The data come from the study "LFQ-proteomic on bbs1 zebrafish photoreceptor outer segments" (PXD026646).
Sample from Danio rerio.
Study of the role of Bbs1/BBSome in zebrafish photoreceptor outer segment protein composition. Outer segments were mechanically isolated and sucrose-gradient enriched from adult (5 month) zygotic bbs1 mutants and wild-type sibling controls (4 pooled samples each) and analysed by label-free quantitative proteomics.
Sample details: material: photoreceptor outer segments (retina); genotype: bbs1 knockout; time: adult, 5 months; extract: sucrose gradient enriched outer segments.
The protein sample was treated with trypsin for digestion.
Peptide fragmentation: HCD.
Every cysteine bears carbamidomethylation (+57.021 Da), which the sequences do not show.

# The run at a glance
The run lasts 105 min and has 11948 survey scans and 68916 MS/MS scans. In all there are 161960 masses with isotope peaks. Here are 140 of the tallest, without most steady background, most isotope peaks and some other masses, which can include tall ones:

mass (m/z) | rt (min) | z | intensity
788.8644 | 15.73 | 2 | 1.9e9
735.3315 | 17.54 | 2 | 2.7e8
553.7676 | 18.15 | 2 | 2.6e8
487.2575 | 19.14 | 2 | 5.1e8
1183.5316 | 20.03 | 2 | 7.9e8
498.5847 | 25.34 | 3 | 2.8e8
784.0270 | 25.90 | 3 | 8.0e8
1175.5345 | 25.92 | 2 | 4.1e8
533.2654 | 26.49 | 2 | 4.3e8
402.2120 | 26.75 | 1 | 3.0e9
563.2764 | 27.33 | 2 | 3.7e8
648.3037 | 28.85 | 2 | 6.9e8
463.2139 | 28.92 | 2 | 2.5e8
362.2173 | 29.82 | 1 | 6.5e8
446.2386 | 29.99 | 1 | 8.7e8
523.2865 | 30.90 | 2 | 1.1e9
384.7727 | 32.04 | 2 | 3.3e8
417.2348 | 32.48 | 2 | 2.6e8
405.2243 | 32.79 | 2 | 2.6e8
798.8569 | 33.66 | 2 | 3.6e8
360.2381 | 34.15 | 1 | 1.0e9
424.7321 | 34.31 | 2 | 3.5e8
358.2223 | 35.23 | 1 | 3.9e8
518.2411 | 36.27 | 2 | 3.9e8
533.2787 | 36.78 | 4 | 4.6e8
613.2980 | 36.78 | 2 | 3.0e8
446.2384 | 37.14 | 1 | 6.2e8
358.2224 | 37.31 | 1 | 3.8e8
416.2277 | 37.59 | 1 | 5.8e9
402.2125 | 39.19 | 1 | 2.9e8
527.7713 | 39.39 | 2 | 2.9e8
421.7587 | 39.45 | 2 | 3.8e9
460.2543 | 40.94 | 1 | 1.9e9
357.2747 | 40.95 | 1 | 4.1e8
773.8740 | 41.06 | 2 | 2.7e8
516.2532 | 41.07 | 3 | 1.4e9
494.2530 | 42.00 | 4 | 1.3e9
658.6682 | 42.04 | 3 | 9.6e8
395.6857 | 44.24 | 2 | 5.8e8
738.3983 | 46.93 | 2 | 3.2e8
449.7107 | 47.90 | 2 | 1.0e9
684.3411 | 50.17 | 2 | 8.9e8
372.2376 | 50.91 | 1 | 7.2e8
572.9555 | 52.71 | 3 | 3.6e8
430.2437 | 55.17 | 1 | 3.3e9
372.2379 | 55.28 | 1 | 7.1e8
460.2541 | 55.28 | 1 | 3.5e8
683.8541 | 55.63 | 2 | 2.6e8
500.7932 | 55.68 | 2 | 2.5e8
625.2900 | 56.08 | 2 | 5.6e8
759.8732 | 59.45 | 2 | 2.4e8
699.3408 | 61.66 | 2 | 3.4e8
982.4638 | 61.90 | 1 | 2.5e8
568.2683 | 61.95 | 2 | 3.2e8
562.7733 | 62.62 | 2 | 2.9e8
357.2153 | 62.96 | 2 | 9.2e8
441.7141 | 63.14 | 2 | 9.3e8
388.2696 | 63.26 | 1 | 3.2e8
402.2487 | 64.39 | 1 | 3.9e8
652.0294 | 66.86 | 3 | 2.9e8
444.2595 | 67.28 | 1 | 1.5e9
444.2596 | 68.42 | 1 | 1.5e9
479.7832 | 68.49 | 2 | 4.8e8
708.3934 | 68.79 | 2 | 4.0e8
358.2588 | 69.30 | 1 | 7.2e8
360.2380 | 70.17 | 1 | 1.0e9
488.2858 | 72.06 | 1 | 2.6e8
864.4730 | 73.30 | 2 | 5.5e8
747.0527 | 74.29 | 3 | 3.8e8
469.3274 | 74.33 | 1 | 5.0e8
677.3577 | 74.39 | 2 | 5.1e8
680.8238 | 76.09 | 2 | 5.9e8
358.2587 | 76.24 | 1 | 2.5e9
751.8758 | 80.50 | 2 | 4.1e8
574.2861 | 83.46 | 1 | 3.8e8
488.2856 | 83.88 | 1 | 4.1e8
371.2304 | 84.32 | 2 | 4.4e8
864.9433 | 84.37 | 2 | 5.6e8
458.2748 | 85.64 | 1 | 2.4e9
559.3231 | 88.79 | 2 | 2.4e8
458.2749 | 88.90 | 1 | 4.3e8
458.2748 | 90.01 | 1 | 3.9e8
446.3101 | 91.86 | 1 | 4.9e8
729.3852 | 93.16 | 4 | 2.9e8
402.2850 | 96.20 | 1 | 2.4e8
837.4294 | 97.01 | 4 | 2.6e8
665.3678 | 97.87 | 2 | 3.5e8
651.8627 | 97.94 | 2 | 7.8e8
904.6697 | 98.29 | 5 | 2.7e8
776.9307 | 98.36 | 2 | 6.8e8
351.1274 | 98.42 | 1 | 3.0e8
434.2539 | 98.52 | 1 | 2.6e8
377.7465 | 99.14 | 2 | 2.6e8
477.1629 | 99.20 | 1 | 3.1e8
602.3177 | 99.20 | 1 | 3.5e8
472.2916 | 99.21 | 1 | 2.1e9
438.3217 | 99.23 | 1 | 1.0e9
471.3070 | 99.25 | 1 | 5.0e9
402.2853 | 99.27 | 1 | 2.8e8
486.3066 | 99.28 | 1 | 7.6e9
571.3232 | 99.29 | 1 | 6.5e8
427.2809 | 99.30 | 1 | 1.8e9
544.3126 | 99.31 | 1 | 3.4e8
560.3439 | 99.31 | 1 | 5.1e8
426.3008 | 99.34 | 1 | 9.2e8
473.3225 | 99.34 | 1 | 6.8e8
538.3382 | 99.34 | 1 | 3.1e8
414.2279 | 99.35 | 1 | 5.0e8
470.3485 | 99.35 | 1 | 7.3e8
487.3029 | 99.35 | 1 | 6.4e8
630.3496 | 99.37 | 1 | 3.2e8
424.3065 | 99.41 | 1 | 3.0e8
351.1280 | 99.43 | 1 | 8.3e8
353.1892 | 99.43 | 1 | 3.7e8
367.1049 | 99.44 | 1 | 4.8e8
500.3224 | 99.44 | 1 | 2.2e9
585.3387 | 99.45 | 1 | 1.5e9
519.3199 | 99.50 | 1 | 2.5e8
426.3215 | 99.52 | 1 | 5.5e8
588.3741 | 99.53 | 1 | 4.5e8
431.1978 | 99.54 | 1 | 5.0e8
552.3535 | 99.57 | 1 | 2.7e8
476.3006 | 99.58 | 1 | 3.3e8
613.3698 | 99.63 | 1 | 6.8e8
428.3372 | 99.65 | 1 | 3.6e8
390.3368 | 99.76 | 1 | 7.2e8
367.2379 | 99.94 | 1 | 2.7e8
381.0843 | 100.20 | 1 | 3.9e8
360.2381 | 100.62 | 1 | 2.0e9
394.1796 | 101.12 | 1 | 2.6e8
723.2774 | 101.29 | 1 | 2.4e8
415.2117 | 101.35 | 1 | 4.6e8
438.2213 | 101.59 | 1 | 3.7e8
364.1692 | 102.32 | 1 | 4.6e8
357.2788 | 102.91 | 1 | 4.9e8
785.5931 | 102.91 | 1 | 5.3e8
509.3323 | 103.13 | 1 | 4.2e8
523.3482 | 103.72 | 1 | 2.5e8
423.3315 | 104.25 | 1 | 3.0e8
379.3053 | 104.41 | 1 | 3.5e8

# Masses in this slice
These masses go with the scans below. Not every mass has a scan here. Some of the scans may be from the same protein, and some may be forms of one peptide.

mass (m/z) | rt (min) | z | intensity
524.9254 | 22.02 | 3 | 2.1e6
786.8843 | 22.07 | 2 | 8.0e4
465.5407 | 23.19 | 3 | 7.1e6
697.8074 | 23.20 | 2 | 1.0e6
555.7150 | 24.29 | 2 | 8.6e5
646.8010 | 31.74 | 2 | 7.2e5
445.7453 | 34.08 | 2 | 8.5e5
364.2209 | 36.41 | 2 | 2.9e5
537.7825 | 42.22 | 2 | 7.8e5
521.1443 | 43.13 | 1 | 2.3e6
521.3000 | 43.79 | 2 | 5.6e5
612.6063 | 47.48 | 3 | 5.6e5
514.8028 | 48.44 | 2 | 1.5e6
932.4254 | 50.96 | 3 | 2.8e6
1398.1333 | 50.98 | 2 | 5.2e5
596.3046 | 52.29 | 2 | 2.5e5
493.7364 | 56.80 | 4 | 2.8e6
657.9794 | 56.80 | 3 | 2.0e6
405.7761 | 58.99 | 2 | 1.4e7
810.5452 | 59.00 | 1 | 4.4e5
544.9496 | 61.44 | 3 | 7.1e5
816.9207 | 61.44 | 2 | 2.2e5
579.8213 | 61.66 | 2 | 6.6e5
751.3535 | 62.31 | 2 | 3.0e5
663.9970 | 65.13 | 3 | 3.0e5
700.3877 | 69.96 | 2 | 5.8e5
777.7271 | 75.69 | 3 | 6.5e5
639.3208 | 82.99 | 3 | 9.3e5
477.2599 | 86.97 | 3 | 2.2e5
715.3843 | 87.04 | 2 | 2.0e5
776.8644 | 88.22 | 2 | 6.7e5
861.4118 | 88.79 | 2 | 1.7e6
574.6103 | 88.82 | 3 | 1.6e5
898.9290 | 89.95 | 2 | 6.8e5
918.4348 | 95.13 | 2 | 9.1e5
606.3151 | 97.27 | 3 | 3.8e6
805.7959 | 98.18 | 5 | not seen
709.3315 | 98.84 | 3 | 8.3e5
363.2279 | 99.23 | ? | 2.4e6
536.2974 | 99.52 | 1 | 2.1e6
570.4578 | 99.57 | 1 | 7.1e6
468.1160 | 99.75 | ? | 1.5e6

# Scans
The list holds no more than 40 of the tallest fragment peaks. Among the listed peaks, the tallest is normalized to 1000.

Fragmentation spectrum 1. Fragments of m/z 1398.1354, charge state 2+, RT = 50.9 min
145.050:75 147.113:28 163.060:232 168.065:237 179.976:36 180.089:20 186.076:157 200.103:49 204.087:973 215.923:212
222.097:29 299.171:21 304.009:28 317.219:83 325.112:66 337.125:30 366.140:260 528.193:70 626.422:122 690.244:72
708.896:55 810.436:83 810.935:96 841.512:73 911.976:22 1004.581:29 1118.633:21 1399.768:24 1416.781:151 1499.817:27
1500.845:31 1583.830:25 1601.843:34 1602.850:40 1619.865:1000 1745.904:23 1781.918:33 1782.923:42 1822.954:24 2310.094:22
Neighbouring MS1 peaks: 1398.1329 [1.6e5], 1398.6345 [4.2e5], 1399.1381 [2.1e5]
Candidate: AQVN(HexNAc2Hex6)YSQPLVAVK (probable)
Source protein: Sodium/potassium-transporting ATPase subunit beta (atp1b2b, Q90Z34)
Marked peaks:
145.050:75 [n/a] 147.113:28 [y1] 163.060:232 [n/a] 168.065:237 [ox HexNAc-2H2O] 179.976:36 [n/a] 180.089:20 [n/a] 186.076:157 [ox HexNAc-H2O] 200.103:49 [b2] 204.087:973 [ox HexNAc] 215.923:212 [n/a]
222.097:29 [n/a] 299.171:21 [b3] 304.009:28 [n/a] 317.219:83 [y3] 325.112:66 [n/a] 337.125:30 [n/a] 366.140:260 [ox HexHexNAc] 528.193:70 [ox Hex2HexNAc] 626.422:122 [y6] 690.244:72 [n/a]
708.896:55 [Y0^2] 810.436:83 [Y1^2] 810.935:96 [Y1^2 isotope] 841.512:73 [y8] 911.976:22 [Y2^2] 1004.581:29 [y9] 1118.633:21 [y10] 1399.768:24 [n/a] 1416.781:151 [Y0] 1499.817:27 [n/a]
1500.845:31 [n/a] 1583.830:25 [n/a] 1601.843:34 [n/a] 1602.850:40 [n/a] 1619.865:1000 [Y1] 1745.904:23 [n/a] 1781.918:33 [n/a] 1782.923:42 [n/a] 1822.954:24 [Y2] 2310.094:22 [n/a]

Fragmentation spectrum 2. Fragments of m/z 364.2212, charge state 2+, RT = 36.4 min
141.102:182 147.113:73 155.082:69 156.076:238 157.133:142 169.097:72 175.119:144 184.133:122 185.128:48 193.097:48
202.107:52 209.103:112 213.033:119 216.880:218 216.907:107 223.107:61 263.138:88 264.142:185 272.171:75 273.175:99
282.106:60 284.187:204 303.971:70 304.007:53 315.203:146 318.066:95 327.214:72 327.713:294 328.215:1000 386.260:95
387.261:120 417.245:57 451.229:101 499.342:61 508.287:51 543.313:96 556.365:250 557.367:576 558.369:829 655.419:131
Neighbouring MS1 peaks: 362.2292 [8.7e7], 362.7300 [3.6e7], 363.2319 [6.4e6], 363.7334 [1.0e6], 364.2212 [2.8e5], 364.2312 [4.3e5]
Candidate: ALDLPAK (likely)
Source protein: Synaptotagmin-10 isoform X1 (syt10, A0A8M6Z5Z8), if the peptide is right
Marked peaks:
141.102:182 [n/a] 147.113:73 [y1] 155.082:69 [n/a] 156.076:238 [n/a] 157.133:142 [a2] 169.097:72 [n/a] 175.119:144 [n/a] 184.133:122 [n/a] 185.128:48 [b2] 193.097:48 [n/a]
202.107:52 [n/a] 209.103:112 [n/a] 213.033:119 [n/a] 216.880:218 [n/a] 216.907:107 [n/a] 223.107:61 [n/a] 263.138:88 [n/a] 264.142:185 [n/a] 272.171:75 [n/a] 273.175:99 [n/a]
282.106:60 [n/a] 284.187:204 [n/a] 303.971:70 [n/a] 304.007:53 [n/a] 315.203:146 [y3] 318.066:95 [n/a] 327.214:72 [n/a] 327.713:294 [n/a] 328.215:1000 [n/a] 386.260:95 [n/a]
387.261:120 [n/a] 417.245:57 [n/a] 451.229:101 [n/a] 499.342:61 [n/a] 508.287:51 [n/a] 543.313:96 [y5] 556.365:250 [n/a] 557.367:576 [n/a] 558.369:829 [n/a] 655.419:131 [n/a]

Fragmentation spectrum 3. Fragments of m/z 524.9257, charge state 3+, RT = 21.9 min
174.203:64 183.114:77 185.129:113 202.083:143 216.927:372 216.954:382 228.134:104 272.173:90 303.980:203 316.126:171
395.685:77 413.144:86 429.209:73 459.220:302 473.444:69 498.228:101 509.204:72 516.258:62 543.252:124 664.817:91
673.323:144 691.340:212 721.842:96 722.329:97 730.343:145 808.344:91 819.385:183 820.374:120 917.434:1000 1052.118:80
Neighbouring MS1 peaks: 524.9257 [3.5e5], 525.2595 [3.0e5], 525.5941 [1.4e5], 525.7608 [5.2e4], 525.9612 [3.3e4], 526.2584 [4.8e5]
Candidate: INSNNIPEGSERDK (confident)
Source protein: Sodium/potassium-transporting ATPase subunit beta (atp1b2b, Q90Z34)
Marked peaks:
174.203:64 [n/a] 183.114:77 [n/a] 185.129:113 [n/a] 202.083:143 [int(NS)] 216.927:372 [n/a] 216.954:382 [n/a] 228.134:104 [b2] 272.173:90 [n/a] 303.980:203 [n/a] 316.126:171 [int(NSN)]
395.685:77 [n/a] 413.144:86 [n/a] 429.209:73 [b4] 459.220:302 [y8^2] 473.444:69 [n/a] 498.228:101 [n/a] 509.204:72 [n/a] 516.258:62 [n/a] 543.252:124 [b5] 664.817:91 [n/a]
673.323:144 [y12^2] 691.340:212 [y6] 721.842:96 [n/a] 722.329:97 [n/a] 730.343:145 [y13^2] 808.344:91 [n/a] 819.385:183 [n/a] 820.374:120 [y7] 917.434:1000 [y8] 1052.118:80 [n/a]

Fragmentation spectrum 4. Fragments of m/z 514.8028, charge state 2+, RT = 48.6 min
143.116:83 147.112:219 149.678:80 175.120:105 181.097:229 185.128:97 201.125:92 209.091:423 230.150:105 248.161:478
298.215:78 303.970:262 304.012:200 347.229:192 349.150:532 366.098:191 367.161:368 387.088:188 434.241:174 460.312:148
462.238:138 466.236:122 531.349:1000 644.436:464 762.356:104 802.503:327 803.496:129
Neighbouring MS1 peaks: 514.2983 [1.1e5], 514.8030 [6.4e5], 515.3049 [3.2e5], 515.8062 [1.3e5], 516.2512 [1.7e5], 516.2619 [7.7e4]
Candidate: EPGTIALVTK (confident)
Source protein: GrpE protein homolog (grpel1, Q32PS5)
Marked peaks:
143.116:83 [n/a] 147.112:219 [y1] 149.678:80 [n/a] 175.120:105 [n/a] 181.097:229 [n/a] 185.128:97 [int(IA)] 201.125:92 [int(VT)] 209.091:423 [b2-18] 230.150:105 [y2-18] 248.161:478 [y2]
298.215:78 [n/a] 303.970:262 [n/a] 304.012:200 [n/a] 347.229:192 [y3] 349.150:532 [n/a] 366.098:191 [n/a] 367.161:368 [b4-18] 387.088:188 [n/a] 434.241:174 [n/a] 460.312:148 [y4]
462.238:138 [n/a] 466.236:122 [n/a] 531.349:1000 [y5] 644.436:464 [y6] 762.356:104 [n/a] 802.503:327 [y8] 803.496:129 [n/a]

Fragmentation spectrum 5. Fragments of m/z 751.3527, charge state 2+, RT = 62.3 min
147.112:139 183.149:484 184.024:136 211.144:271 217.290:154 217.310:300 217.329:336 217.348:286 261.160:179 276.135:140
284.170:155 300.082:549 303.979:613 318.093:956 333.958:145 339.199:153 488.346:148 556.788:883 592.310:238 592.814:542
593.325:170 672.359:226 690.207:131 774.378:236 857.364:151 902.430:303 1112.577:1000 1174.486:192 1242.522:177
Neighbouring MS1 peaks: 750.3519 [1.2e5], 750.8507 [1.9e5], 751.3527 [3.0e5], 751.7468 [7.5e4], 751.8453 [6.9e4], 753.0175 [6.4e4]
Candidate: DSDAPIQDVFEHK selected as M+1 (confident)
Source protein: Interphotoreceptor matrix proteoglycan 2 (impg2b, A0A8M3B5Q4)
Marked peaks:
147.112:139 [y1] 183.149:484 [int(PI-28)] 184.024:136 [n/a] 211.144:271 [int(PI)] 217.290:154 [n/a] 217.310:300 [n/a] 217.329:336 [n/a] 217.348:286 [n/a] 261.160:179 [n/a] 276.135:140 [n/a]
284.170:155 [y2] 300.082:549 [b3-18] 303.979:613 [n/a] 318.093:956 [b3] 333.958:145 [n/a] 339.199:153 [int(PIQ)] 488.346:148 [n/a] 556.788:883 [y9^2] 592.310:238 [y10^2] 592.814:542 [y10^2 isotope]
593.325:170 [n/a] 672.359:226 [n/a] 690.207:131 [n/a] 774.378:236 [y6] 857.364:151 [n/a] 902.430:303 [y7] 1112.577:1000 [y9] 1174.486:192 [n/a] 1242.522:177 [n/a]

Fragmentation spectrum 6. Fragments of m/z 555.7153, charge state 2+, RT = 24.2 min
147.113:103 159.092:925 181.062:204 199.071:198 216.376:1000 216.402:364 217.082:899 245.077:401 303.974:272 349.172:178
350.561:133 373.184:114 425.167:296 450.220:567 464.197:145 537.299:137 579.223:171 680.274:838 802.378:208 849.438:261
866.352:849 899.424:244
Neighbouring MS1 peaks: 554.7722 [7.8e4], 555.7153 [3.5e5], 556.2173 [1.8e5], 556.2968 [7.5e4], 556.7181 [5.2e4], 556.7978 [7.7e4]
Candidate: DEWTDDSDK (confident)
Source protein: Sodium/potassium-transporting ATPase subunit beta (atp1b2b, Q90Z34)
Marked peaks:
147.113:103 [y1] 159.092:925 [immonium W] 181.062:204 [n/a] 199.071:198 [n/a] 216.376:1000 [n/a] 216.402:364 [n/a] 217.082:899 [a2] 245.077:401 [b2] 303.974:272 [n/a] 349.172:178 [y3]
350.561:133 [n/a] 373.184:114 [n/a] 425.167:296 [y7-17^2] 450.220:567 [n/a] 464.197:145 [y4] 537.299:137 [n/a] 579.223:171 [y5] 680.274:838 [y6] 802.378:208 [n/a] 849.438:261 [n/a]
866.352:849 [y7] 899.424:244 [n/a]

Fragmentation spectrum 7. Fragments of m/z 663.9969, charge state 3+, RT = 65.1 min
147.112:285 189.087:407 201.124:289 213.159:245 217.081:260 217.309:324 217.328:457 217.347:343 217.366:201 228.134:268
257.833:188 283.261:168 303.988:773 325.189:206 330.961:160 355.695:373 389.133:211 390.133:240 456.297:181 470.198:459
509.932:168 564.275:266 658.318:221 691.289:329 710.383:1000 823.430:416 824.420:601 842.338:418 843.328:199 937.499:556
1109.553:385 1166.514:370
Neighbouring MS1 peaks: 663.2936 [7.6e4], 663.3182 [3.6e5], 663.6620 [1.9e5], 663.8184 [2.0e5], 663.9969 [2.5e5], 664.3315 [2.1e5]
Candidate: DMHEVTEPLNIPEVTHK selected as M+1 (probable)
Source protein: Interphotoreceptor matrix proteoglycan 2 (impg2b, A0A8M3B5Q4)
Marked peaks:
147.112:285 [y1] 189.087:407 [n/a] 201.124:289 [n/a] 213.159:245 [n/a] 217.081:260 [n/a] 217.309:324 [n/a] 217.328:457 [n/a] 217.347:343 [n/a] 217.366:201 [n/a] 228.134:268 [n/a]
257.833:188 [n/a] 283.261:168 [n/a] 303.988:773 [n/a] 325.189:206 [int(PLN)] 330.961:160 [n/a] 355.695:373 [y6^2] 389.133:211 [n/a] 390.133:240 [n/a] 456.297:181 [n/a] 470.198:459 [b8^2]
509.932:168 [n/a] 564.275:266 [int(PEVTH)] 658.318:221 [n/a] 691.289:329 [n/a] 710.383:1000 [y6] 823.430:416 [n/a] 824.420:601 [n/a] 842.338:418 [b7] 843.328:199 [n/a] 937.499:556 [n/a]
1109.553:385 [n/a] 1166.514:370 [b10]

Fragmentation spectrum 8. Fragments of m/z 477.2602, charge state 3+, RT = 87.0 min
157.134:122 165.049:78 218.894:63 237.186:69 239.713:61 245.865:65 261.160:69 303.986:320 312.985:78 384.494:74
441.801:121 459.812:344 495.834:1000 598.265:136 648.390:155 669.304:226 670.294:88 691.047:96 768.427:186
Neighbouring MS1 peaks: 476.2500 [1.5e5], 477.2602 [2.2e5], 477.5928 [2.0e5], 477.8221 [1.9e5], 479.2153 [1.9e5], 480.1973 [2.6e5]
Candidate: HILGLNIAEYMR (probable)
Source protein: Large ribosomal subunit protein uL18 (rpl5b, Q6IQB1)
Marked peaks:
157.134:122 [n/a] 165.049:78 [n/a] 218.894:63 [n/a] 237.186:69 [n/a] 239.713:61 [n/a] 245.865:65 [n/a] 261.160:69 [n/a] 303.986:320 [n/a] 312.985:78 [n/a] 384.494:74 [n/a]
441.801:121 [n/a] 459.812:344 [n/a] 495.834:1000 [n/a] 598.265:136 [y4] 648.390:155 [b6] 669.304:226 [y5] 670.294:88 [n/a] 691.047:96 [n/a] 768.427:186 [n/a]

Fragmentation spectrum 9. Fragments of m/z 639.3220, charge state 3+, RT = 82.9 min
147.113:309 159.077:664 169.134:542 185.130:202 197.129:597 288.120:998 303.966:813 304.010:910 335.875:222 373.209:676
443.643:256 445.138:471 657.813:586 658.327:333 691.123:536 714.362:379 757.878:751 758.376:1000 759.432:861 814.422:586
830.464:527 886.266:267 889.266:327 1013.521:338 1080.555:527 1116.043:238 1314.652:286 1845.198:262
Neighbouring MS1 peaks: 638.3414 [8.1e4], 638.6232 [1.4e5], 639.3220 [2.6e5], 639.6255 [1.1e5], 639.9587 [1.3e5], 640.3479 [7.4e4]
Candidate: TGEISIDSVHNLFEPEK selected as M+1 (confident)
Source protein: Interphotoreceptor matrix proteoglycan 2 (impg2b, A0A8M3B5Q4)
Marked peaks:
147.113:309 [y1] 159.077:664 [b2] 169.134:542 [n/a] 185.130:202 [n/a] 197.129:597 [n/a] 288.120:998 [b3] 303.966:813 [n/a] 304.010:910 [n/a] 335.875:222 [n/a] 373.209:676 [y3]
443.643:256 [n/a] 445.138:471 [n/a] 657.813:586 [n/a] 658.327:333 [n/a] 691.123:536 [n/a] 714.362:379 [y12^2] 757.878:751 [y13^2] 758.376:1000 [y13^2 isotope] 759.432:861 [n/a] 814.422:586 [y14^2]
830.464:527 [n/a] 886.266:267 [n/a] 889.266:327 [n/a] 1013.521:338 [n/a] 1080.555:527 [n/a] 1116.043:238 [n/a] 1314.652:286 [n/a] 1845.198:262 [n/a]

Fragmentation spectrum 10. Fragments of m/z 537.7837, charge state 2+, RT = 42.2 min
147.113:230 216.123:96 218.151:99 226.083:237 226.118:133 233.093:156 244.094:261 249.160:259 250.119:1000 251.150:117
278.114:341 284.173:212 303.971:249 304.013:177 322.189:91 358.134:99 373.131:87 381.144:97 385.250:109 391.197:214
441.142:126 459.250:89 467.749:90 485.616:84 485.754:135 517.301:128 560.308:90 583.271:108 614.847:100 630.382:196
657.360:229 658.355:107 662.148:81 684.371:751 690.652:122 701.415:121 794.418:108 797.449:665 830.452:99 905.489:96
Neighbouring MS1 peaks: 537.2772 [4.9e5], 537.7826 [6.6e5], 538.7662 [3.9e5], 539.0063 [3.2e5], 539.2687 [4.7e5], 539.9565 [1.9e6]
Candidate: NYISEALHK (possible)
Source protein: Interphotoreceptor matrix proteoglycan 2 (impg2b, A0A8M3B5Q4), if the peptide is right
Marked peaks:
147.113:230 [y1] 216.123:96 [n/a] 218.151:99 [n/a] 226.083:237 [n/a] 226.118:133 [n/a] 233.093:156 [n/a] 244.094:261 [n/a] 249.160:259 [n/a] 250.119:1000 [a2] 251.150:117 [int(LH)]
278.114:341 [b2] 284.173:212 [y2] 303.971:249 [n/a] 304.013:177 [n/a] 322.189:91 [int(ALH)] 358.134:99 [n/a] 373.131:87 [n/a] 381.144:97 [n/a] 385.250:109 [n/a] 391.197:214 [b3]
441.142:126 [n/a] 459.250:89 [n/a] 467.749:90 [n/a] 485.616:84 [n/a] 485.754:135 [n/a] 517.301:128 [n/a] 560.308:90 [n/a] 583.271:108 [n/a] 614.847:100 [n/a] 630.382:196 [n/a]
657.360:229 [n/a] 658.355:107 [n/a] 662.148:81 [n/a] 684.371:751 [y6] 690.652:122 [n/a] 701.415:121 [n/a] 794.418:108 [n/a] 797.449:665 [y7] 830.452:99 [n/a] 905.489:96 [n/a]

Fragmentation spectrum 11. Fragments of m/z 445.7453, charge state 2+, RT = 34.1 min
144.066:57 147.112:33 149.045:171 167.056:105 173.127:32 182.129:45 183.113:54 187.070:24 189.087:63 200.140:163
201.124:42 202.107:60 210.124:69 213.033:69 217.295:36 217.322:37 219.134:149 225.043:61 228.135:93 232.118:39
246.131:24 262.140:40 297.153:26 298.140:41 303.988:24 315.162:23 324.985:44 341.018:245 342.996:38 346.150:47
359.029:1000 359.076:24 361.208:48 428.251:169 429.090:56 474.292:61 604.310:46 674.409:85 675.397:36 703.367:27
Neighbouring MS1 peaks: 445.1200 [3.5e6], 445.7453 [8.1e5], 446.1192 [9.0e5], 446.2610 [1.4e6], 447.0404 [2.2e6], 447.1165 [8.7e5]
Candidate: DTSIIVDK (probable)
Source protein: Interphotoreceptor matrix proteoglycan 2 (impg2b, A0A8M3B5Q4)
Marked peaks:
144.066:57 [n/a] 147.112:33 [y1] 149.045:171 [n/a] 167.056:105 [n/a] 173.127:32 [n/a] 182.129:45 [n/a] 183.113:54 [n/a] 187.070:24 [n/a] 189.087:63 [a2] 200.140:163 [n/a]
201.124:42 [n/a] 202.107:60 [n/a] 210.124:69 [n/a] 213.033:69 [n/a] 217.295:36 [n/a] 217.322:37 [n/a] 219.134:149 [n/a] 225.043:61 [n/a] 228.135:93 [n/a] 232.118:39 [n/a]
246.131:24 [n/a] 262.140:40 [y2] 297.153:26 [n/a] 298.140:41 [n/a] 303.988:24 [n/a] 315.162:23 [n/a] 324.985:44 [n/a] 341.018:245 [n/a] 342.996:38 [n/a] 346.150:47 [n/a]
359.029:1000 [n/a] 359.076:24 [n/a] 361.208:48 [y3] 428.251:169 [n/a] 429.090:56 [n/a] 474.292:61 [y4] 604.310:46 [n/a] 674.409:85 [y6] 675.397:36 [n/a] 703.367:27 [n/a]

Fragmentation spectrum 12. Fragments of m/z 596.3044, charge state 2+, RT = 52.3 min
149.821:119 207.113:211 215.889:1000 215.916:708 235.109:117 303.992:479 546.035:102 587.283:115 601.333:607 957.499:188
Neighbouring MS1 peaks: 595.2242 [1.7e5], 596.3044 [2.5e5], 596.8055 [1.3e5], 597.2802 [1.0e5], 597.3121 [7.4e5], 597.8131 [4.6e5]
Candidate: YAENLPSLER (possible)
Source protein: Interphotoreceptor matrix proteoglycan 2 (impg2b, A0A8M3B5Q4), if the peptide is right
Marked peaks:
149.821:119 [n/a] 207.113:211 [a2] 215.889:1000 [n/a] 215.916:708 [n/a] 235.109:117 [b2] 303.992:479 [n/a] 546.035:102 [n/a] 587.283:115 [n/a] 601.333:607 [y5] 957.499:188 [y8]

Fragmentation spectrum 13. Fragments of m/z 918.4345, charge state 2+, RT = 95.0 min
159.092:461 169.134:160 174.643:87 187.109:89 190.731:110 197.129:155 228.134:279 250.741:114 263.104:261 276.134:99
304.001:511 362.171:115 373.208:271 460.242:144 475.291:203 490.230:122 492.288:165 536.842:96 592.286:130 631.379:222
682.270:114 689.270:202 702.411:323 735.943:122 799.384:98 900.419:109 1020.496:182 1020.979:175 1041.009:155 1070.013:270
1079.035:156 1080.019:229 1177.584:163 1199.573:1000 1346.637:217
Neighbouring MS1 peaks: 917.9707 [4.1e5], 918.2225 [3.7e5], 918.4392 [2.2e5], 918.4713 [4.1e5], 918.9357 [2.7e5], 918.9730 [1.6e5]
Candidate: FDVQFPDNNWLSPEK (probable)
Source protein: DnaJ homolog subfamily A member 2 (dnaja2a, Q7ZUP5)
Marked peaks:
159.092:461 [immonium W] 169.134:160 [n/a] 174.643:87 [n/a] 187.109:89 [n/a] 190.731:110 [n/a] 197.129:155 [n/a] 228.134:279 [n/a] 250.741:114 [n/a] 263.104:261 [b2] 276.134:99 [n/a]
304.001:511 [n/a] 362.171:115 [b3] 373.208:271 [y3] 460.242:144 [y4] 475.291:203 [n/a] 490.230:122 [b4] 492.288:165 [n/a] 536.842:96 [n/a] 592.286:130 [n/a] 631.379:222 [n/a]
682.270:114 [n/a] 689.270:202 [n/a] 702.411:323 [n/a] 735.943:122 [n/a] 799.384:98 [n/a] 900.419:109 [n/a] 1020.496:182 [n/a] 1020.979:175 [n/a] 1041.009:155 [n/a] 1070.013:270 [n/a]
1079.035:156 [n/a] 1080.019:229 [n/a] 1177.584:163 [n/a] 1199.573:1000 [y10] 1346.637:217 [y11]

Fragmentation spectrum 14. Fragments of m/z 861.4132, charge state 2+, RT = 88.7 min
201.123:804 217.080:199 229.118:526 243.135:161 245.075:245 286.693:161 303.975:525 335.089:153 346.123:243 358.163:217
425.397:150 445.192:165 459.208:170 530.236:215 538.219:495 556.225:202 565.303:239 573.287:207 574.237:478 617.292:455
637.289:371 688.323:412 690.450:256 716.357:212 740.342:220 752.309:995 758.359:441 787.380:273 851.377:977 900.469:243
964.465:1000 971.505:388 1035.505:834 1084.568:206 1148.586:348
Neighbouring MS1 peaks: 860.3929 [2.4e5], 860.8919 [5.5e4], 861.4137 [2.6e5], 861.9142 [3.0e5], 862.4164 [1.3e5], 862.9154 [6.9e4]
Candidate: DLTDELALVDVM(ox)EDK (confident)
Source protein: L-lactate dehydrogenase A chain (ldha, Q9PVK5)
Marked peaks:
201.123:804 [a2] 217.080:199 [int(TD)] 229.118:526 [b2] 243.135:161 [int(EL)] 245.075:245 [int(DE)] 286.693:161 [n/a] 303.975:525 [n/a] 335.089:153 [n/a] 346.123:243 [int(TDE)] 358.163:217 [int(DEL)]
425.397:150 [n/a] 445.192:165 [b4] 459.208:170 [int(LTDE)] 530.236:215 [n/a] 538.219:495 [y4] 556.225:202 [b5-18] 565.303:239 [n/a] 573.287:207 [y5-64] 574.237:478 [b5] 617.292:455 [n/a]
637.289:371 [y5] 688.323:412 [y12-17^2] 690.450:256 [n/a] 716.357:212 [n/a] 740.342:220 [b7-18] 752.309:995 [y6] 758.359:441 [b7] 787.380:273 [y7-64] 851.377:977 [y7] 900.469:243 [y8-64]
964.465:1000 [y8] 971.505:388 [y9-64] 1035.505:834 [y9] 1084.568:206 [n/a] 1148.586:348 [y10]

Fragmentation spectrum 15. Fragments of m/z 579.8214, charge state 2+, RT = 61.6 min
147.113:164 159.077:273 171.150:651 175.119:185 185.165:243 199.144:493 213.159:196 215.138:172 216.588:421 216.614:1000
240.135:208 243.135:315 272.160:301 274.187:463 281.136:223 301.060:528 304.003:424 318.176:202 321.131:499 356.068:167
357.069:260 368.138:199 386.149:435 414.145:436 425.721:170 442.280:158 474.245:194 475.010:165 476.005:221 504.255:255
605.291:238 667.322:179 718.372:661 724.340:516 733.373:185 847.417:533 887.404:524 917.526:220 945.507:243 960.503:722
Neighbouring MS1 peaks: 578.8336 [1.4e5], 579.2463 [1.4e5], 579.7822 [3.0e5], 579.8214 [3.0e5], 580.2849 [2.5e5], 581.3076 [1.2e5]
Candidate: VVIEITDDVR (confident)
Source protein: Interphotoreceptor matrix proteoglycan 2 (impg2b, A0A8M3B5Q4)
Marked peaks:
147.113:164 [n/a] 159.077:273 [n/a] 171.150:651 [a2] 175.119:185 [y1] 185.165:243 [n/a] 199.144:493 [b2] 213.159:196 [n/a] 215.138:172 [n/a] 216.588:421 [n/a] 216.614:1000 [n/a]
240.135:208 [n/a] 243.135:315 [n/a] 272.160:301 [n/a] 274.187:463 [y2] 281.136:223 [n/a] 301.060:528 [n/a] 304.003:424 [n/a] 318.176:202 [n/a] 321.131:499 [n/a] 356.068:167 [n/a]
357.069:260 [n/a] 368.138:199 [n/a] 386.149:435 [n/a] 414.145:436 [n/a] 425.721:170 [n/a] 442.280:158 [n/a] 474.245:194 [n/a] 475.010:165 [n/a] 476.005:221 [n/a] 504.255:255 [n/a]
605.291:238 [y5] 667.322:179 [n/a] 718.372:661 [y6] 724.340:516 [n/a] 733.373:185 [n/a] 847.417:533 [y7] 887.404:524 [n/a] 917.526:220 [n/a] 945.507:243 [n/a] 960.503:722 [y8]
Likely also present: TGLYGYWGNK, charge 2, m/z 579.78; its peaks: 147.113 y1, 159.077 b2, 272.160 b3, 318.176 y3, 504.255 y4, 667.322 y5, 724.340 y6, 887.404 y7

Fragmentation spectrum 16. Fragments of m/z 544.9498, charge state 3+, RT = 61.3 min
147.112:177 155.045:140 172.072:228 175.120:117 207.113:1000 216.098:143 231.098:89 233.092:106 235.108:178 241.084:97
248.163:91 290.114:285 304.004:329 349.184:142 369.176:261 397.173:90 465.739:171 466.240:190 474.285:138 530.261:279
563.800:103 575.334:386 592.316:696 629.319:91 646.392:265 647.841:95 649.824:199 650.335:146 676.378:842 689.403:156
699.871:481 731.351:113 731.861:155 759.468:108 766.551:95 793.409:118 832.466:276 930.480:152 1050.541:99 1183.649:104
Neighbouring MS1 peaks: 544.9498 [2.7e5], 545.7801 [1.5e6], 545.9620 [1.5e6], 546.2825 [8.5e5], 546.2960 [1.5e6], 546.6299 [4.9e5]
Candidate: SFSQSAEHLALISSR (probable)
Source protein: Interphotoreceptor matrix proteoglycan 2 (impg2b, A0A8M3B5Q4)
Marked peaks:
147.112:177 [n/a] 155.045:140 [n/a] 172.072:228 [n/a] 175.120:117 [y1] 207.113:1000 [a2] 216.098:143 [n/a] 231.098:89 [n/a] 233.092:106 [n/a] 235.108:178 [b2] 241.084:97 [n/a]
248.163:91 [n/a] 290.114:285 [n/a] 304.004:329 [n/a] 349.184:142 [y3] 369.176:261 [n/a] 397.173:90 [n/a] 465.739:171 [n/a] 466.240:190 [n/a] 474.285:138 [n/a] 530.261:279 [n/a]
563.800:103 [n/a] 575.334:386 [n/a] 592.316:696 [y11^2] 629.319:91 [n/a] 646.392:265 [y6] 647.841:95 [y12-17^2] 649.824:199 [n/a] 650.335:146 [n/a] 676.378:842 [n/a] 689.403:156 [n/a]
699.871:481 [y13^2] 731.351:113 [n/a] 731.861:155 [n/a] 759.468:108 [y7] 766.551:95 [n/a] 793.409:118 [n/a] 832.466:276 [n/a] 930.480:152 [n/a] 1050.541:99 [n/a] 1183.649:104 [y11]

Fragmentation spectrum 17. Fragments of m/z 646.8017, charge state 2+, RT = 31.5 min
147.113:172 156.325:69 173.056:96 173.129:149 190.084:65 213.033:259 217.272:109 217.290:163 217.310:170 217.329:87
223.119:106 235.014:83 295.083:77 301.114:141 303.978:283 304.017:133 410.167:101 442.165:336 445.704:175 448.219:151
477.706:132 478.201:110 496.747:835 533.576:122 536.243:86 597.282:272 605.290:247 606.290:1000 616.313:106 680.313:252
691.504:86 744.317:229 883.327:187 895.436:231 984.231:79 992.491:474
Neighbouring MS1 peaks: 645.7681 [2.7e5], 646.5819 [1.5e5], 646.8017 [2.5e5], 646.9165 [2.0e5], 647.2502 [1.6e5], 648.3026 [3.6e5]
Candidate: DGQPPYVTCGAK (probable)
Source protein: Sodium/potassium-transporting ATPase subunit beta (atp1b2b, Q90Z34)
Marked peaks:
147.113:172 [y1] 156.325:69 [n/a] 173.056:96 [b2] 173.129:149 [n/a] 190.084:65 [n/a] 213.033:259 [n/a] 217.272:109 [n/a] 217.290:163 [n/a] 217.310:170 [n/a] 217.329:87 [n/a]
223.119:106 [n/a] 235.014:83 [n/a] 295.083:77 [n/a] 301.114:141 [b3] 303.978:283 [n/a] 304.017:133 [n/a] 410.167:101 [n/a] 442.165:336 [n/a] 445.704:175 [n/a] 448.219:151 [y8^2]
477.706:132 [n/a] 478.201:110 [n/a] 496.747:835 [y9^2] 533.576:122 [n/a] 536.243:86 [n/a] 597.282:272 [n/a] 605.290:247 [n/a] 606.290:1000 [n/a] 616.313:106 [n/a] 680.313:252 [n/a]
691.504:86 [n/a] 744.317:229 [n/a] 883.327:187 [n/a] 895.436:231 [y8] 984.231:79 [n/a] 992.491:474 [y9]

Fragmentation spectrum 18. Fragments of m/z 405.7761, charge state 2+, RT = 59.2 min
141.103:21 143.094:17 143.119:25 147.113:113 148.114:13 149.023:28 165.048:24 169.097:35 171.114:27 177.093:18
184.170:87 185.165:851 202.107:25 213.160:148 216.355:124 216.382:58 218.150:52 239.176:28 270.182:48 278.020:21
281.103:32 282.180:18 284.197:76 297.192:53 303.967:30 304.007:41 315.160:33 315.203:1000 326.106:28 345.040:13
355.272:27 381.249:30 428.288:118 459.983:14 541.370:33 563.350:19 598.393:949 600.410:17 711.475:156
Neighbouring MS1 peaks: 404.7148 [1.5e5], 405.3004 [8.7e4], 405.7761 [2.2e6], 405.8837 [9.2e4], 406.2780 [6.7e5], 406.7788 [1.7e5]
Candidate: VIGLLPAK (confident)
Source protein: Sodium/potassium-transporting ATPase subunit beta (atp1b2b, Q90Z34)
Marked peaks:
141.103:21 [int(PA-28)] 143.094:17 [n/a] 143.119:25 [int(IG-28)] 147.113:113 [y1] 148.114:13 [y1 isotope] 149.023:28 [n/a] 165.048:24 [n/a] 169.097:35 [int(PA)] 171.114:27 [int(IG)] 177.093:18 [n/a]
184.170:87 [n/a] 185.165:851 [a2] 202.107:25 [n/a] 213.160:148 [b2] 216.355:124 [n/a] 216.382:58 [n/a] 218.150:52 [y2] 239.176:28 [n/a] 270.182:48 [b3] 278.020:21 [n/a]
281.103:32 [n/a] 282.180:18 [int(LPA)] 284.197:76 [int(IGL)] 297.192:53 [y3-18] 303.967:30 [n/a] 304.007:41 [n/a] 315.160:33 [n/a] 315.203:1000 [y3] 326.106:28 [n/a] 345.040:13 [n/a]
355.272:27 [n/a] 381.249:30 [int(GLLP)] 428.288:118 [y4] 459.983:14 [n/a] 541.370:33 [y5] 563.350:19 [n/a] 598.393:949 [y6] 600.410:17 [n/a] 711.475:156 [y7]

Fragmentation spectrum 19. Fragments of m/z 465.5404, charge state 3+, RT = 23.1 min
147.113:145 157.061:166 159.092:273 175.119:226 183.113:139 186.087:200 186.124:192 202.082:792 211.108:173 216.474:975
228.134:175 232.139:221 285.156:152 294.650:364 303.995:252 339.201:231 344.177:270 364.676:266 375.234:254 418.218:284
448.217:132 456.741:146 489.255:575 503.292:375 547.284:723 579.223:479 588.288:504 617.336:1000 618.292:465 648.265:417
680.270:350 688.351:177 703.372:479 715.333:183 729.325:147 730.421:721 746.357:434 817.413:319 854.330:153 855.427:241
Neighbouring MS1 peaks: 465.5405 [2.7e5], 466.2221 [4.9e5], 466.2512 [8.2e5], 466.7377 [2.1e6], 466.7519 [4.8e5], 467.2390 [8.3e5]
Against scan 6, the neutral mass is about 284.18 Da heavier. The peaks in common include that scan's y1, y5 and y6.
Candidate: VGKDEWTDDSDK (probable)
Source protein: Sodium/potassium-transporting ATPase subunit beta (atp1b2b, Q90Z34)
Marked peaks:
147.113:145 [y1] 157.061:166 [n/a] 159.092:273 [immonium W] 175.119:226 [n/a] 183.113:139 [n/a] 186.087:200 [n/a] 186.124:192 [n/a] 202.082:792 [n/a] 211.108:173 [n/a] 216.474:975 [n/a]
228.134:175 [n/a] 232.139:221 [n/a] 285.156:152 [n/a] 294.650:364 [n/a] 303.995:252 [n/a] 339.201:231 [n/a] 344.177:270 [n/a] 364.676:266 [n/a] 375.234:254 [n/a] 418.218:284 [n/a]
448.217:132 [n/a] 456.741:146 [n/a] 489.255:575 [n/a] 503.292:375 [n/a] 547.284:723 [n/a] 579.223:479 [y5] 588.288:504 [n/a] 617.336:1000 [n/a] 618.292:465 [n/a] 648.265:417 [y11^2]
680.270:350 [y6] 688.351:177 [n/a] 703.372:479 [n/a] 715.333:183 [b6] 729.325:147 [n/a] 730.421:721 [n/a] 746.357:434 [n/a] 817.413:319 [n/a] 854.330:153 [n/a] 855.427:241 [n/a]
Likely also present: ANQEAWGR, charge 2, m/z 466.22; its peaks: 175.119 y1, 186.087 b2, 232.139 y2, 418.218 y3, 489.255 y4, 618.292 y5, 746.357 y6

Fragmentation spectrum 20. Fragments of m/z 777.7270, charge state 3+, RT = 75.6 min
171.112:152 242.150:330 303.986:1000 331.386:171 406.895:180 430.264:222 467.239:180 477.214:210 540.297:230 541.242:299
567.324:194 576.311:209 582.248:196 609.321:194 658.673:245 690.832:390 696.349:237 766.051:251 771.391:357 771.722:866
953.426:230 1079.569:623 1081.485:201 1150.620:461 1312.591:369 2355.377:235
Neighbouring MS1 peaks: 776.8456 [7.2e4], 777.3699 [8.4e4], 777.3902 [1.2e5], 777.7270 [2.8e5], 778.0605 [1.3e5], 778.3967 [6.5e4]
Candidate: EDLHSELEQVAGQDVIHSPVK selected as M+1 (probable)
Source protein: Interphotoreceptor matrix proteoglycan 2 (impg2b, A0A8M3B5Q4)
Marked peaks:
171.112:152 [int(VA)] 242.150:330 [n/a] 303.986:1000 [n/a] 331.386:171 [n/a] 406.895:180 [n/a] 430.264:222 [y4] 467.239:180 [n/a] 477.214:210 [b8^2] 540.297:230 [y10^2] 541.242:299 [b9^2]
567.324:194 [y5] 576.311:209 [n/a] 582.248:196 [b5] 609.321:194 [n/a] 658.673:245 [n/a] 690.832:390 [n/a] 696.349:237 [n/a] 766.051:251 [n/a] 771.391:357 [prec-18^3] 771.722:866 [prec-17^3]
953.426:230 [b8] 1079.569:623 [y10] 1081.485:201 [b9] 1150.620:461 [y11] 1312.591:369 [n/a] 2355.377:235 [n/a]

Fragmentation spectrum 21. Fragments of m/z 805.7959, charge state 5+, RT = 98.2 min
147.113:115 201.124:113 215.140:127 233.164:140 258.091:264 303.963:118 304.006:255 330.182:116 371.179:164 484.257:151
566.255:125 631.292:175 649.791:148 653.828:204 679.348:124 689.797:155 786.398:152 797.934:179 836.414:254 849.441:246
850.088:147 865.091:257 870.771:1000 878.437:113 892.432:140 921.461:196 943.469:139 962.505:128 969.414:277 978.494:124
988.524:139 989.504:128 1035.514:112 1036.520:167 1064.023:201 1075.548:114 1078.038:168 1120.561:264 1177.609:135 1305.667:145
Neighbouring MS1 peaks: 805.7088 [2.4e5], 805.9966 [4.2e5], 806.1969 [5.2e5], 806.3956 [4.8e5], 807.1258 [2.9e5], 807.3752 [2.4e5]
Candidate: GM(ox)HGVNEEVFLSVPCILGNNGLTDVVHM(ox)TLKPEEEK (probable)
Source protein: L-lactate dehydrogenase A chain (ldha, Q9PVK5)
Marked peaks:
147.113:115 [y1] 201.124:113 [int(LS)] 215.140:127 [int(LT)] 233.164:140 [n/a] 258.091:264 [int(PC)] 303.963:118 [n/a] 304.006:255 [n/a] 330.182:116 [n/a] 371.179:164 [n/a] 484.257:151 [int(PCIL)]
566.255:125 [n/a] 631.292:175 [y5] 649.791:148 [b12-18^2] 653.828:204 [n/a] 679.348:124 [n/a] 689.797:155 [n/a] 786.398:152 [n/a] 797.934:179 [n/a] 836.414:254 [y14^2] 849.441:246 [n/a]
850.088:147 [n/a] 865.091:257 [n/a] 870.771:1000 [y23^3] 878.437:113 [n/a] 892.432:140 [n/a] 921.461:196 [y16^2] 943.469:139 [n/a] 962.505:128 [n/a] 969.414:277 [b9] 978.494:124 [y17^2]
988.524:139 [n/a] 989.504:128 [n/a] 1035.514:112 [y18^2] 1036.520:167 [n/a] 1064.023:201 [y19^2] 1075.548:114 [n/a] 1078.038:168 [n/a] 1120.561:264 [y9] 1177.609:135 [n/a] 1305.667:145 [y23^2]

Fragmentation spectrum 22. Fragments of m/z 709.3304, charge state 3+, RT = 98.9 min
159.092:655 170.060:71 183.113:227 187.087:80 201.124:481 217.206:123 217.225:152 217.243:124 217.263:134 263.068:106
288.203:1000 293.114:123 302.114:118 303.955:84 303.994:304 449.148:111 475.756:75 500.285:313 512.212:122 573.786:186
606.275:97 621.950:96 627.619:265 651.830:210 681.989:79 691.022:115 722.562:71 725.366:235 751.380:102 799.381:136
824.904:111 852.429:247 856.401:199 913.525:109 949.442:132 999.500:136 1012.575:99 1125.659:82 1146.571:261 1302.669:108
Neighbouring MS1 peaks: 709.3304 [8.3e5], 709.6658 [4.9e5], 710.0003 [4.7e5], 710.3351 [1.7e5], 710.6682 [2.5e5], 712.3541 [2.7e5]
Candidate: EVWDM(ox)FGVFFTNHPDLR (confident)
Source protein: NADH dehydrogenase [ubiquinone] iron-sulfur protein 3, mitochondrial (ndufs3, Q566S4)
Marked peaks:
159.092:655 [immonium W] 170.060:71 [n/a] 183.113:227 [n/a] 187.087:80 [n/a] 201.124:481 [a2] 217.206:123 [n/a] 217.225:152 [n/a] 217.243:124 [n/a] 217.263:134 [n/a] 263.068:106 [int(DM(ox))]
288.203:1000 [y2] 293.114:123 [n/a] 302.114:118 [int(WD)] 303.955:84 [n/a] 303.994:304 [n/a] 449.148:111 [int(WDM(ox))] 475.756:75 [n/a] 500.285:313 [y4] 512.212:122 [b4-18] 573.786:186 [y9^2]
606.275:97 [n/a] 621.950:96 [n/a] 627.619:265 [n/a] 651.830:210 [y11^2] 681.989:79 [n/a] 691.022:115 [n/a] 722.562:71 [n/a] 725.366:235 [y12^2] 751.380:102 [y6] 799.381:136 [n/a]
824.904:111 [n/a] 852.429:247 [y7] 856.401:199 [y14^2] 913.525:109 [n/a] 949.442:132 [y15^2] 999.500:136 [y8] 1012.575:99 [n/a] 1125.659:82 [n/a] 1146.571:261 [y9] 1302.669:108 [y11]

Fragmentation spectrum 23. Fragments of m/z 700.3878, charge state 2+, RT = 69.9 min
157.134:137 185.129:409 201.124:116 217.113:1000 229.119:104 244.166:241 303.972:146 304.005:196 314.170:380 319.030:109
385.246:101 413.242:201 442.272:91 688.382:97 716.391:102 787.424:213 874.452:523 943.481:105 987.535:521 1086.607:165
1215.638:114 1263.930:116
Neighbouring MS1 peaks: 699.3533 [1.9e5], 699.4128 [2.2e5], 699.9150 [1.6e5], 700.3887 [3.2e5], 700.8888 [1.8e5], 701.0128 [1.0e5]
Candidate: LAEVLSATEELPK (confident)
Source protein: Interphotoreceptor matrix proteoglycan 2 (impg2b, A0A8M3B5Q4)
Marked peaks:
157.134:137 [a2] 185.129:409 [b2] 201.124:116 [int(LS)] 217.113:1000 [n/a] 229.119:104 [int(EV)] 244.166:241 [y2] 303.972:146 [n/a] 304.005:196 [n/a] 314.170:380 [b3] 319.030:109 [n/a]
385.246:101 [a4] 413.242:201 [b4] 442.272:91 [n/a] 688.382:97 [n/a] 716.391:102 [y6] 787.424:213 [y7] 874.452:523 [y8] 943.481:105 [n/a] 987.535:521 [y9] 1086.607:165 [y10]
1215.638:114 [y11] 1263.930:116 [n/a]

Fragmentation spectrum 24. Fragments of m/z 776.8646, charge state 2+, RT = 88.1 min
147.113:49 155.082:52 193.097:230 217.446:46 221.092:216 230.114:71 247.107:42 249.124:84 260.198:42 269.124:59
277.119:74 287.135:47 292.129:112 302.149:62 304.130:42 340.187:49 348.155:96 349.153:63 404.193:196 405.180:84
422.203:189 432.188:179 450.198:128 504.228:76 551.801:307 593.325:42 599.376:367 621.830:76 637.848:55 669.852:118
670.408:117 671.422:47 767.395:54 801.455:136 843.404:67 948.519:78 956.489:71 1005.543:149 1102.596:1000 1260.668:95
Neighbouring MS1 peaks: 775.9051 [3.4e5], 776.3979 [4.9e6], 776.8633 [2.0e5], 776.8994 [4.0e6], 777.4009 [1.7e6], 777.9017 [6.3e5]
Candidate: ESDDLVQDIFENK selected as M+1 (possible)
Source protein: Interphotoreceptor matrix proteoglycan 2 (impg2b, A0A8M3B5Q4), if the peptide is right
Marked peaks:
147.113:49 [y1] 155.082:52 [n/a] 193.097:230 [n/a] 217.446:46 [n/a] 221.092:216 [n/a] 230.114:71 [n/a] 247.107:42 [n/a] 249.124:84 [n/a] 260.198:42 [n/a] 269.124:59 [n/a]
277.119:74 [n/a] 287.135:47 [n/a] 292.129:112 [n/a] 302.149:62 [n/a] 304.130:42 [n/a] 340.187:49 [n/a] 348.155:96 [n/a] 349.153:63 [n/a] 404.193:196 [n/a] 405.180:84 [n/a]
422.203:189 [n/a] 432.188:179 [n/a] 450.198:128 [n/a] 504.228:76 [n/a] 551.801:307 [n/a] 593.325:42 [n/a] 599.376:367 [n/a] 621.830:76 [n/a] 637.848:55 [n/a] 669.852:118 [n/a]
670.408:117 [n/a] 671.422:47 [n/a] 767.395:54 [n/a] 801.455:136 [n/a] 843.404:67 [n/a] 948.519:78 [n/a] 956.489:71 [n/a] 1005.543:149 [n/a] 1102.596:1000 [n/a] 1260.668:95 [n/a]

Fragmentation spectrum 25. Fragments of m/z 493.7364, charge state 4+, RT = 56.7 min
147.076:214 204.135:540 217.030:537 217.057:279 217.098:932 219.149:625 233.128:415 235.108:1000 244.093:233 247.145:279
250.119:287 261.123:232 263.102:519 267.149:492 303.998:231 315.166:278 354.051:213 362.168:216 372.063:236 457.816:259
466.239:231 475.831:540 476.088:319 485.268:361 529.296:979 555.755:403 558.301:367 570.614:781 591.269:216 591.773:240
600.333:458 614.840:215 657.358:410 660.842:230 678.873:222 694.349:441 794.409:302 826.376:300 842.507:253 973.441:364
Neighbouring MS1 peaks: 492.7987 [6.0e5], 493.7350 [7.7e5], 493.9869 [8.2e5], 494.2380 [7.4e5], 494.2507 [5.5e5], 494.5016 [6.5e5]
Candidate: FDPYEHEAVFHAPVEGK (probable)
Source protein: GrpE protein homolog (grpel1, Q32PS5)
Marked peaks:
147.076:214 [n/a] 204.135:540 [y2] 217.030:537 [n/a] 217.057:279 [n/a] 217.098:932 [n/a] 219.149:625 [n/a] 233.128:415 [n/a] 235.108:1000 [a2] 244.093:233 [n/a] 247.145:279 [n/a]
250.119:287 [n/a] 261.123:232 [n/a] 263.102:519 [b2] 267.149:492 [n/a] 303.998:231 [n/a] 315.166:278 [y3-18] 354.051:213 [n/a] 362.168:216 [n/a] 372.063:236 [n/a] 457.816:259 [n/a]
466.239:231 [n/a] 475.831:540 [n/a] 476.088:319 [n/a] 485.268:361 [n/a] 529.296:979 [y5] 555.755:403 [n/a] 558.301:367 [n/a] 570.614:781 [y15^3] 591.269:216 [n/a] 591.773:240 [n/a]
600.333:458 [y6] 614.840:215 [n/a] 657.358:410 [n/a] 660.842:230 [y12^2] 678.873:222 [n/a] 694.349:441 [n/a] 794.409:302 [n/a] 826.376:300 [n/a] 842.507:253 [n/a] 973.441:364 [n/a]

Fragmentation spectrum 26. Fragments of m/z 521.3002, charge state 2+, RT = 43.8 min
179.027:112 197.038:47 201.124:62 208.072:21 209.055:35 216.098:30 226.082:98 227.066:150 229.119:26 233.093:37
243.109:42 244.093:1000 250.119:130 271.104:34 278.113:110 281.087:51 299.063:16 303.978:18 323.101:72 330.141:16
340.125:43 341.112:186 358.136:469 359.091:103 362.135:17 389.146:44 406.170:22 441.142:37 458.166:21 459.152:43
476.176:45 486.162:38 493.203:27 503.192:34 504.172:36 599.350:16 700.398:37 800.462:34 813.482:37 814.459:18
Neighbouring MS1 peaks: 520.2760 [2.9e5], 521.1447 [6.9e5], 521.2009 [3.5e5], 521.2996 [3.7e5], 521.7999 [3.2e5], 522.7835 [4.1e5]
Candidate: DILTTTIHK (probable)
Source protein: Interphotoreceptor matrix proteoglycan 2 (impg2b, A0A8M3B5Q4)
Marked peaks:
179.027:112 [n/a] 197.038:47 [n/a] 201.124:62 [a2] 208.072:21 [n/a] 209.055:35 [n/a] 216.098:30 [n/a] 226.082:98 [n/a] 227.066:150 [n/a] 229.119:26 [b2] 233.093:37 [n/a]
243.109:42 [n/a] 244.093:1000 [n/a] 250.119:130 [n/a] 271.104:34 [n/a] 278.113:110 [n/a] 281.087:51 [n/a] 299.063:16 [n/a] 303.978:18 [n/a] 323.101:72 [n/a] 330.141:16 [n/a]
340.125:43 [n/a] 341.112:186 [n/a] 358.136:469 [n/a] 359.091:103 [n/a] 362.135:17 [n/a] 389.146:44 [n/a] 406.170:22 [n/a] 441.142:37 [n/a] 458.166:21 [n/a] 459.152:43 [n/a]
476.176:45 [n/a] 486.162:38 [n/a] 493.203:27 [n/a] 503.192:34 [n/a] 504.172:36 [n/a] 599.350:16 [y5] 700.398:37 [y6] 800.462:34 [n/a] 813.482:37 [y7] 814.459:18 [n/a]

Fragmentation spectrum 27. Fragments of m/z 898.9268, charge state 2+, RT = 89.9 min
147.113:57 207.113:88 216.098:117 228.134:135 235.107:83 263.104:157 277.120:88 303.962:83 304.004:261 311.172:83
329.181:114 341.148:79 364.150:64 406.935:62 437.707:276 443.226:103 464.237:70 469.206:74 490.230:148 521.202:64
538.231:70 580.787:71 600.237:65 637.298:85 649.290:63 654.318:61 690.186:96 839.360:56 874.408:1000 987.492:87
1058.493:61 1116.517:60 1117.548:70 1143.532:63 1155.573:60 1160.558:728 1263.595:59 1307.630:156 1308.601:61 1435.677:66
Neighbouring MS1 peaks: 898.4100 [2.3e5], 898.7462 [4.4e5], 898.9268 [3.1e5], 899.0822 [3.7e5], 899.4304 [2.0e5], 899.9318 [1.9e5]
Candidate: FDVQFPENGWISTEK (probable)
Source protein: a variant or close relative of DnaJ homolog subfamily A member 2 (dnaja2a, Q7ZUP5)
Marked peaks:
147.113:57 [y1] 207.113:88 [n/a] 216.098:117 [n/a] 228.134:135 [n/a] 235.107:83 [a2] 263.104:157 [b2] 277.120:88 [n/a] 303.962:83 [n/a] 304.004:261 [n/a] 311.172:83 [n/a]
329.181:114 [n/a] 341.148:79 [int(PEN)] 364.150:64 [n/a] 406.935:62 [n/a] 437.707:276 [n/a] 443.226:103 [n/a] 464.237:70 [y4] 469.206:74 [n/a] 490.230:148 [b4] 521.202:64 [n/a]
538.231:70 [n/a] 580.787:71 [y10^2] 600.237:65 [n/a] 637.298:85 [b5] 649.290:63 [n/a] 654.318:61 [y11^2] 690.186:96 [n/a] 839.360:56 [n/a] 874.408:1000 [n/a] 987.492:87 [n/a]
1058.493:61 [n/a] 1116.517:60 [n/a] 1117.548:70 [n/a] 1143.532:63 [y10-17] 1155.573:60 [n/a] 1160.558:728 [y10] 1263.595:59 [n/a] 1307.630:156 [y11] 1308.601:61 [n/a] 1435.677:66 [y12]

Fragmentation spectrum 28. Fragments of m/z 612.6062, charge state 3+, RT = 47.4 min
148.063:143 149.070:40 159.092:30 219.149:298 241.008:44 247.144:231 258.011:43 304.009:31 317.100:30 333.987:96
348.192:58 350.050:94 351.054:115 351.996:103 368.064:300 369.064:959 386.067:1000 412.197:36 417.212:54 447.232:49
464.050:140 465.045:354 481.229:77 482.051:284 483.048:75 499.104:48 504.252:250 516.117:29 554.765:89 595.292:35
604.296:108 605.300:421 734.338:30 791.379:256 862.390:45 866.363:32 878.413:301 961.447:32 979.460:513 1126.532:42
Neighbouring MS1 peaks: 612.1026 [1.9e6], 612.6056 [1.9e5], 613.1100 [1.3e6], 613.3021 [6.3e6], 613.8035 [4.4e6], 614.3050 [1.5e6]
Candidate: HEGTSFDTVQDEVESR (possible)
Source protein: Interphotoreceptor matrix proteoglycan 2 (impg2b, A0A8M3B5Q4), if the peptide is right
Marked peaks:
148.063:143 [n/a] 149.070:40 [n/a] 159.092:30 [n/a] 219.149:298 [n/a] 241.008:44 [n/a] 247.144:231 [n/a] 258.011:43 [n/a] 304.009:31 [n/a] 317.100:30 [n/a] 333.987:96 [n/a]
348.192:58 [n/a] 350.050:94 [n/a] 351.054:115 [n/a] 351.996:103 [n/a] 368.064:300 [n/a] 369.064:959 [n/a] 386.067:1000 [n/a] 412.197:36 [n/a] 417.212:54 [n/a] 447.232:49 [n/a]
464.050:140 [n/a] 465.045:354 [n/a] 481.229:77 [y8^2] 482.051:284 [n/a] 483.048:75 [n/a] 499.104:48 [n/a] 504.252:250 [n/a] 516.117:29 [n/a] 554.765:89 [n/a] 595.292:35 [n/a]
604.296:108 [n/a] 605.300:421 [n/a] 734.338:30 [y6] 791.379:256 [n/a] 862.390:45 [y7] 866.363:32 [n/a] 878.413:301 [n/a] 961.447:32 [y8] 979.460:513 [n/a] 1126.532:42 [n/a]

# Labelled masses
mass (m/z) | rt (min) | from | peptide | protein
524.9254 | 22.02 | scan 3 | INSNNIPEGSERDK | atp1b2b
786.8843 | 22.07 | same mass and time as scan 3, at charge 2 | INSNNIPEGSERDK | atp1b2b
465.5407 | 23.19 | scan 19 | VGKDEWTDDSDK | atp1b2b
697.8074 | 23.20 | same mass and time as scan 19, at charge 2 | VGKDEWTDDSDK | atp1b2b
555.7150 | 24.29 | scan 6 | DEWTDDSDK | atp1b2b
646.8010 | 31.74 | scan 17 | DGQPPYVTCGAK | atp1b2b
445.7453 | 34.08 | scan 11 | DTSIIVDK | impg2b
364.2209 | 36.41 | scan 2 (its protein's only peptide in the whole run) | ALDLPAK (uncertain) | syt10, if the peptide is right (rests on one peptide)
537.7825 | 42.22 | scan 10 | NYISEALHK (uncertain) | impg2b, if the peptide is right
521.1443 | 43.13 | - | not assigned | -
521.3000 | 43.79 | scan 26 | DILTTTIHK | impg2b
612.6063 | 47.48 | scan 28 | HEGTSFDTVQDEVESR (uncertain) | impg2b, if the peptide is right
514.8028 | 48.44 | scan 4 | EPGTIALVTK | grpel1
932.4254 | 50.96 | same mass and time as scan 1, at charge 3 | AQVN(HexNAc2Hex6)YSQPLVAVK | atp1b2b
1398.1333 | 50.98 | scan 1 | AQVN(HexNAc2Hex6)YSQPLVAVK | atp1b2b
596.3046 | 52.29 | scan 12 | YAENLPSLER (uncertain) | impg2b, if the peptide is right
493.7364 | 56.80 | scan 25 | FDPYEHEAVFHAPVEGK | grpel1
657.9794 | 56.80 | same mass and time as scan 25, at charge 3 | FDPYEHEAVFHAPVEGK | grpel1
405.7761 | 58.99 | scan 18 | VIGLLPAK | atp1b2b
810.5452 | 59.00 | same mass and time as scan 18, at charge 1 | VIGLLPAK | atp1b2b
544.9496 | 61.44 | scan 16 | SFSQSAEHLALISSR | impg2b
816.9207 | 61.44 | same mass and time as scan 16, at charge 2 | SFSQSAEHLALISSR | impg2b
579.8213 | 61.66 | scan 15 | VVIEITDDVR | impg2b
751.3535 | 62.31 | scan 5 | DSDAPIQDVFEHK selected as M+1 | impg2b
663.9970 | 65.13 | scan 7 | DMHEVTEPLNIPEVTHK selected as M+1 | impg2b
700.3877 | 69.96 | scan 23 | LAEVLSATEELPK | impg2b
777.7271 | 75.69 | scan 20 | EDLHSELEQVAGQDVIHSPVK selected as M+1 | impg2b
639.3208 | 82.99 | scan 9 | TGEISIDSVHNLFEPEK selected as M+1 | impg2b
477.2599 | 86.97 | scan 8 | HILGLNIAEYMR | rpl5b
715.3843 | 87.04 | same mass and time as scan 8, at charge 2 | HILGLNIAEYMR | rpl5b
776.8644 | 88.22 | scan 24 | ESDDLVQDIFENK selected as M+1 (only a guess) | impg2b, if the peptide is right
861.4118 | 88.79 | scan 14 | DLTDELALVDVM(ox)EDK | ldha
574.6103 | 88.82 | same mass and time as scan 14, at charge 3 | DLTDELALVDVM(ox)EDK | ldha
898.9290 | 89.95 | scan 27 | FDVQFPENGWISTEK | a variant or close relative of dnaja2a
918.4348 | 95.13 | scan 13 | FDVQFPDNNWLSPEK | dnaja2a
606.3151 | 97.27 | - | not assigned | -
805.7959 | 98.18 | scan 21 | GM(ox)HGVNEEVFLSVPCILGNNGLTDVVHM(ox)TLKPEEEK | ldha
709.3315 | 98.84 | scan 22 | EVWDM(ox)FGVFFTNHPDLR | ndufs3
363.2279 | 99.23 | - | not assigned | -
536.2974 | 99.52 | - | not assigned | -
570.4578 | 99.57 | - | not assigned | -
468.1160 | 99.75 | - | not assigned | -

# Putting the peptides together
- Scans 1, 3, 6, 17, 18 and 19: 6 peptides of Sodium/potassium-transporting ATPase subunit beta (atp1b2b, Q90Z34). These scans cover residues 177-196, 200-211, 236-248 and 264-277 of its 292 residues.
- Scans 4 and 25: 2 peptides of GrpE protein homolog (grpel1, Q32PS5). These scans cover residues 170-196 of its 217 residues.
- Scans 5, 7, 9, 11, 15, 16, 20, 23 and 26: 9 peptides of Interphotoreceptor matrix proteoglycan 2 (impg2b, A0A8M3B5Q4). These scans cover residues 150-164, 412-432, 693-705, 849-856, 996-1031, 2107-2119 and 2328-2344 of its 2821 residues. Scans 10, 12, 24 and 28 may belong here too.
- Scans 13 and 27: 2 peptides of DnaJ homolog subfamily A member 2 (dnaja2a, Q7ZUP5) or of its close relatives.
- Scans 14 and 21: 2 peptides of L-lactate dehydrogenase A chain (ldha, Q9PVK5). These scans cover residues 44-58 and 280-315 of its 333 residues.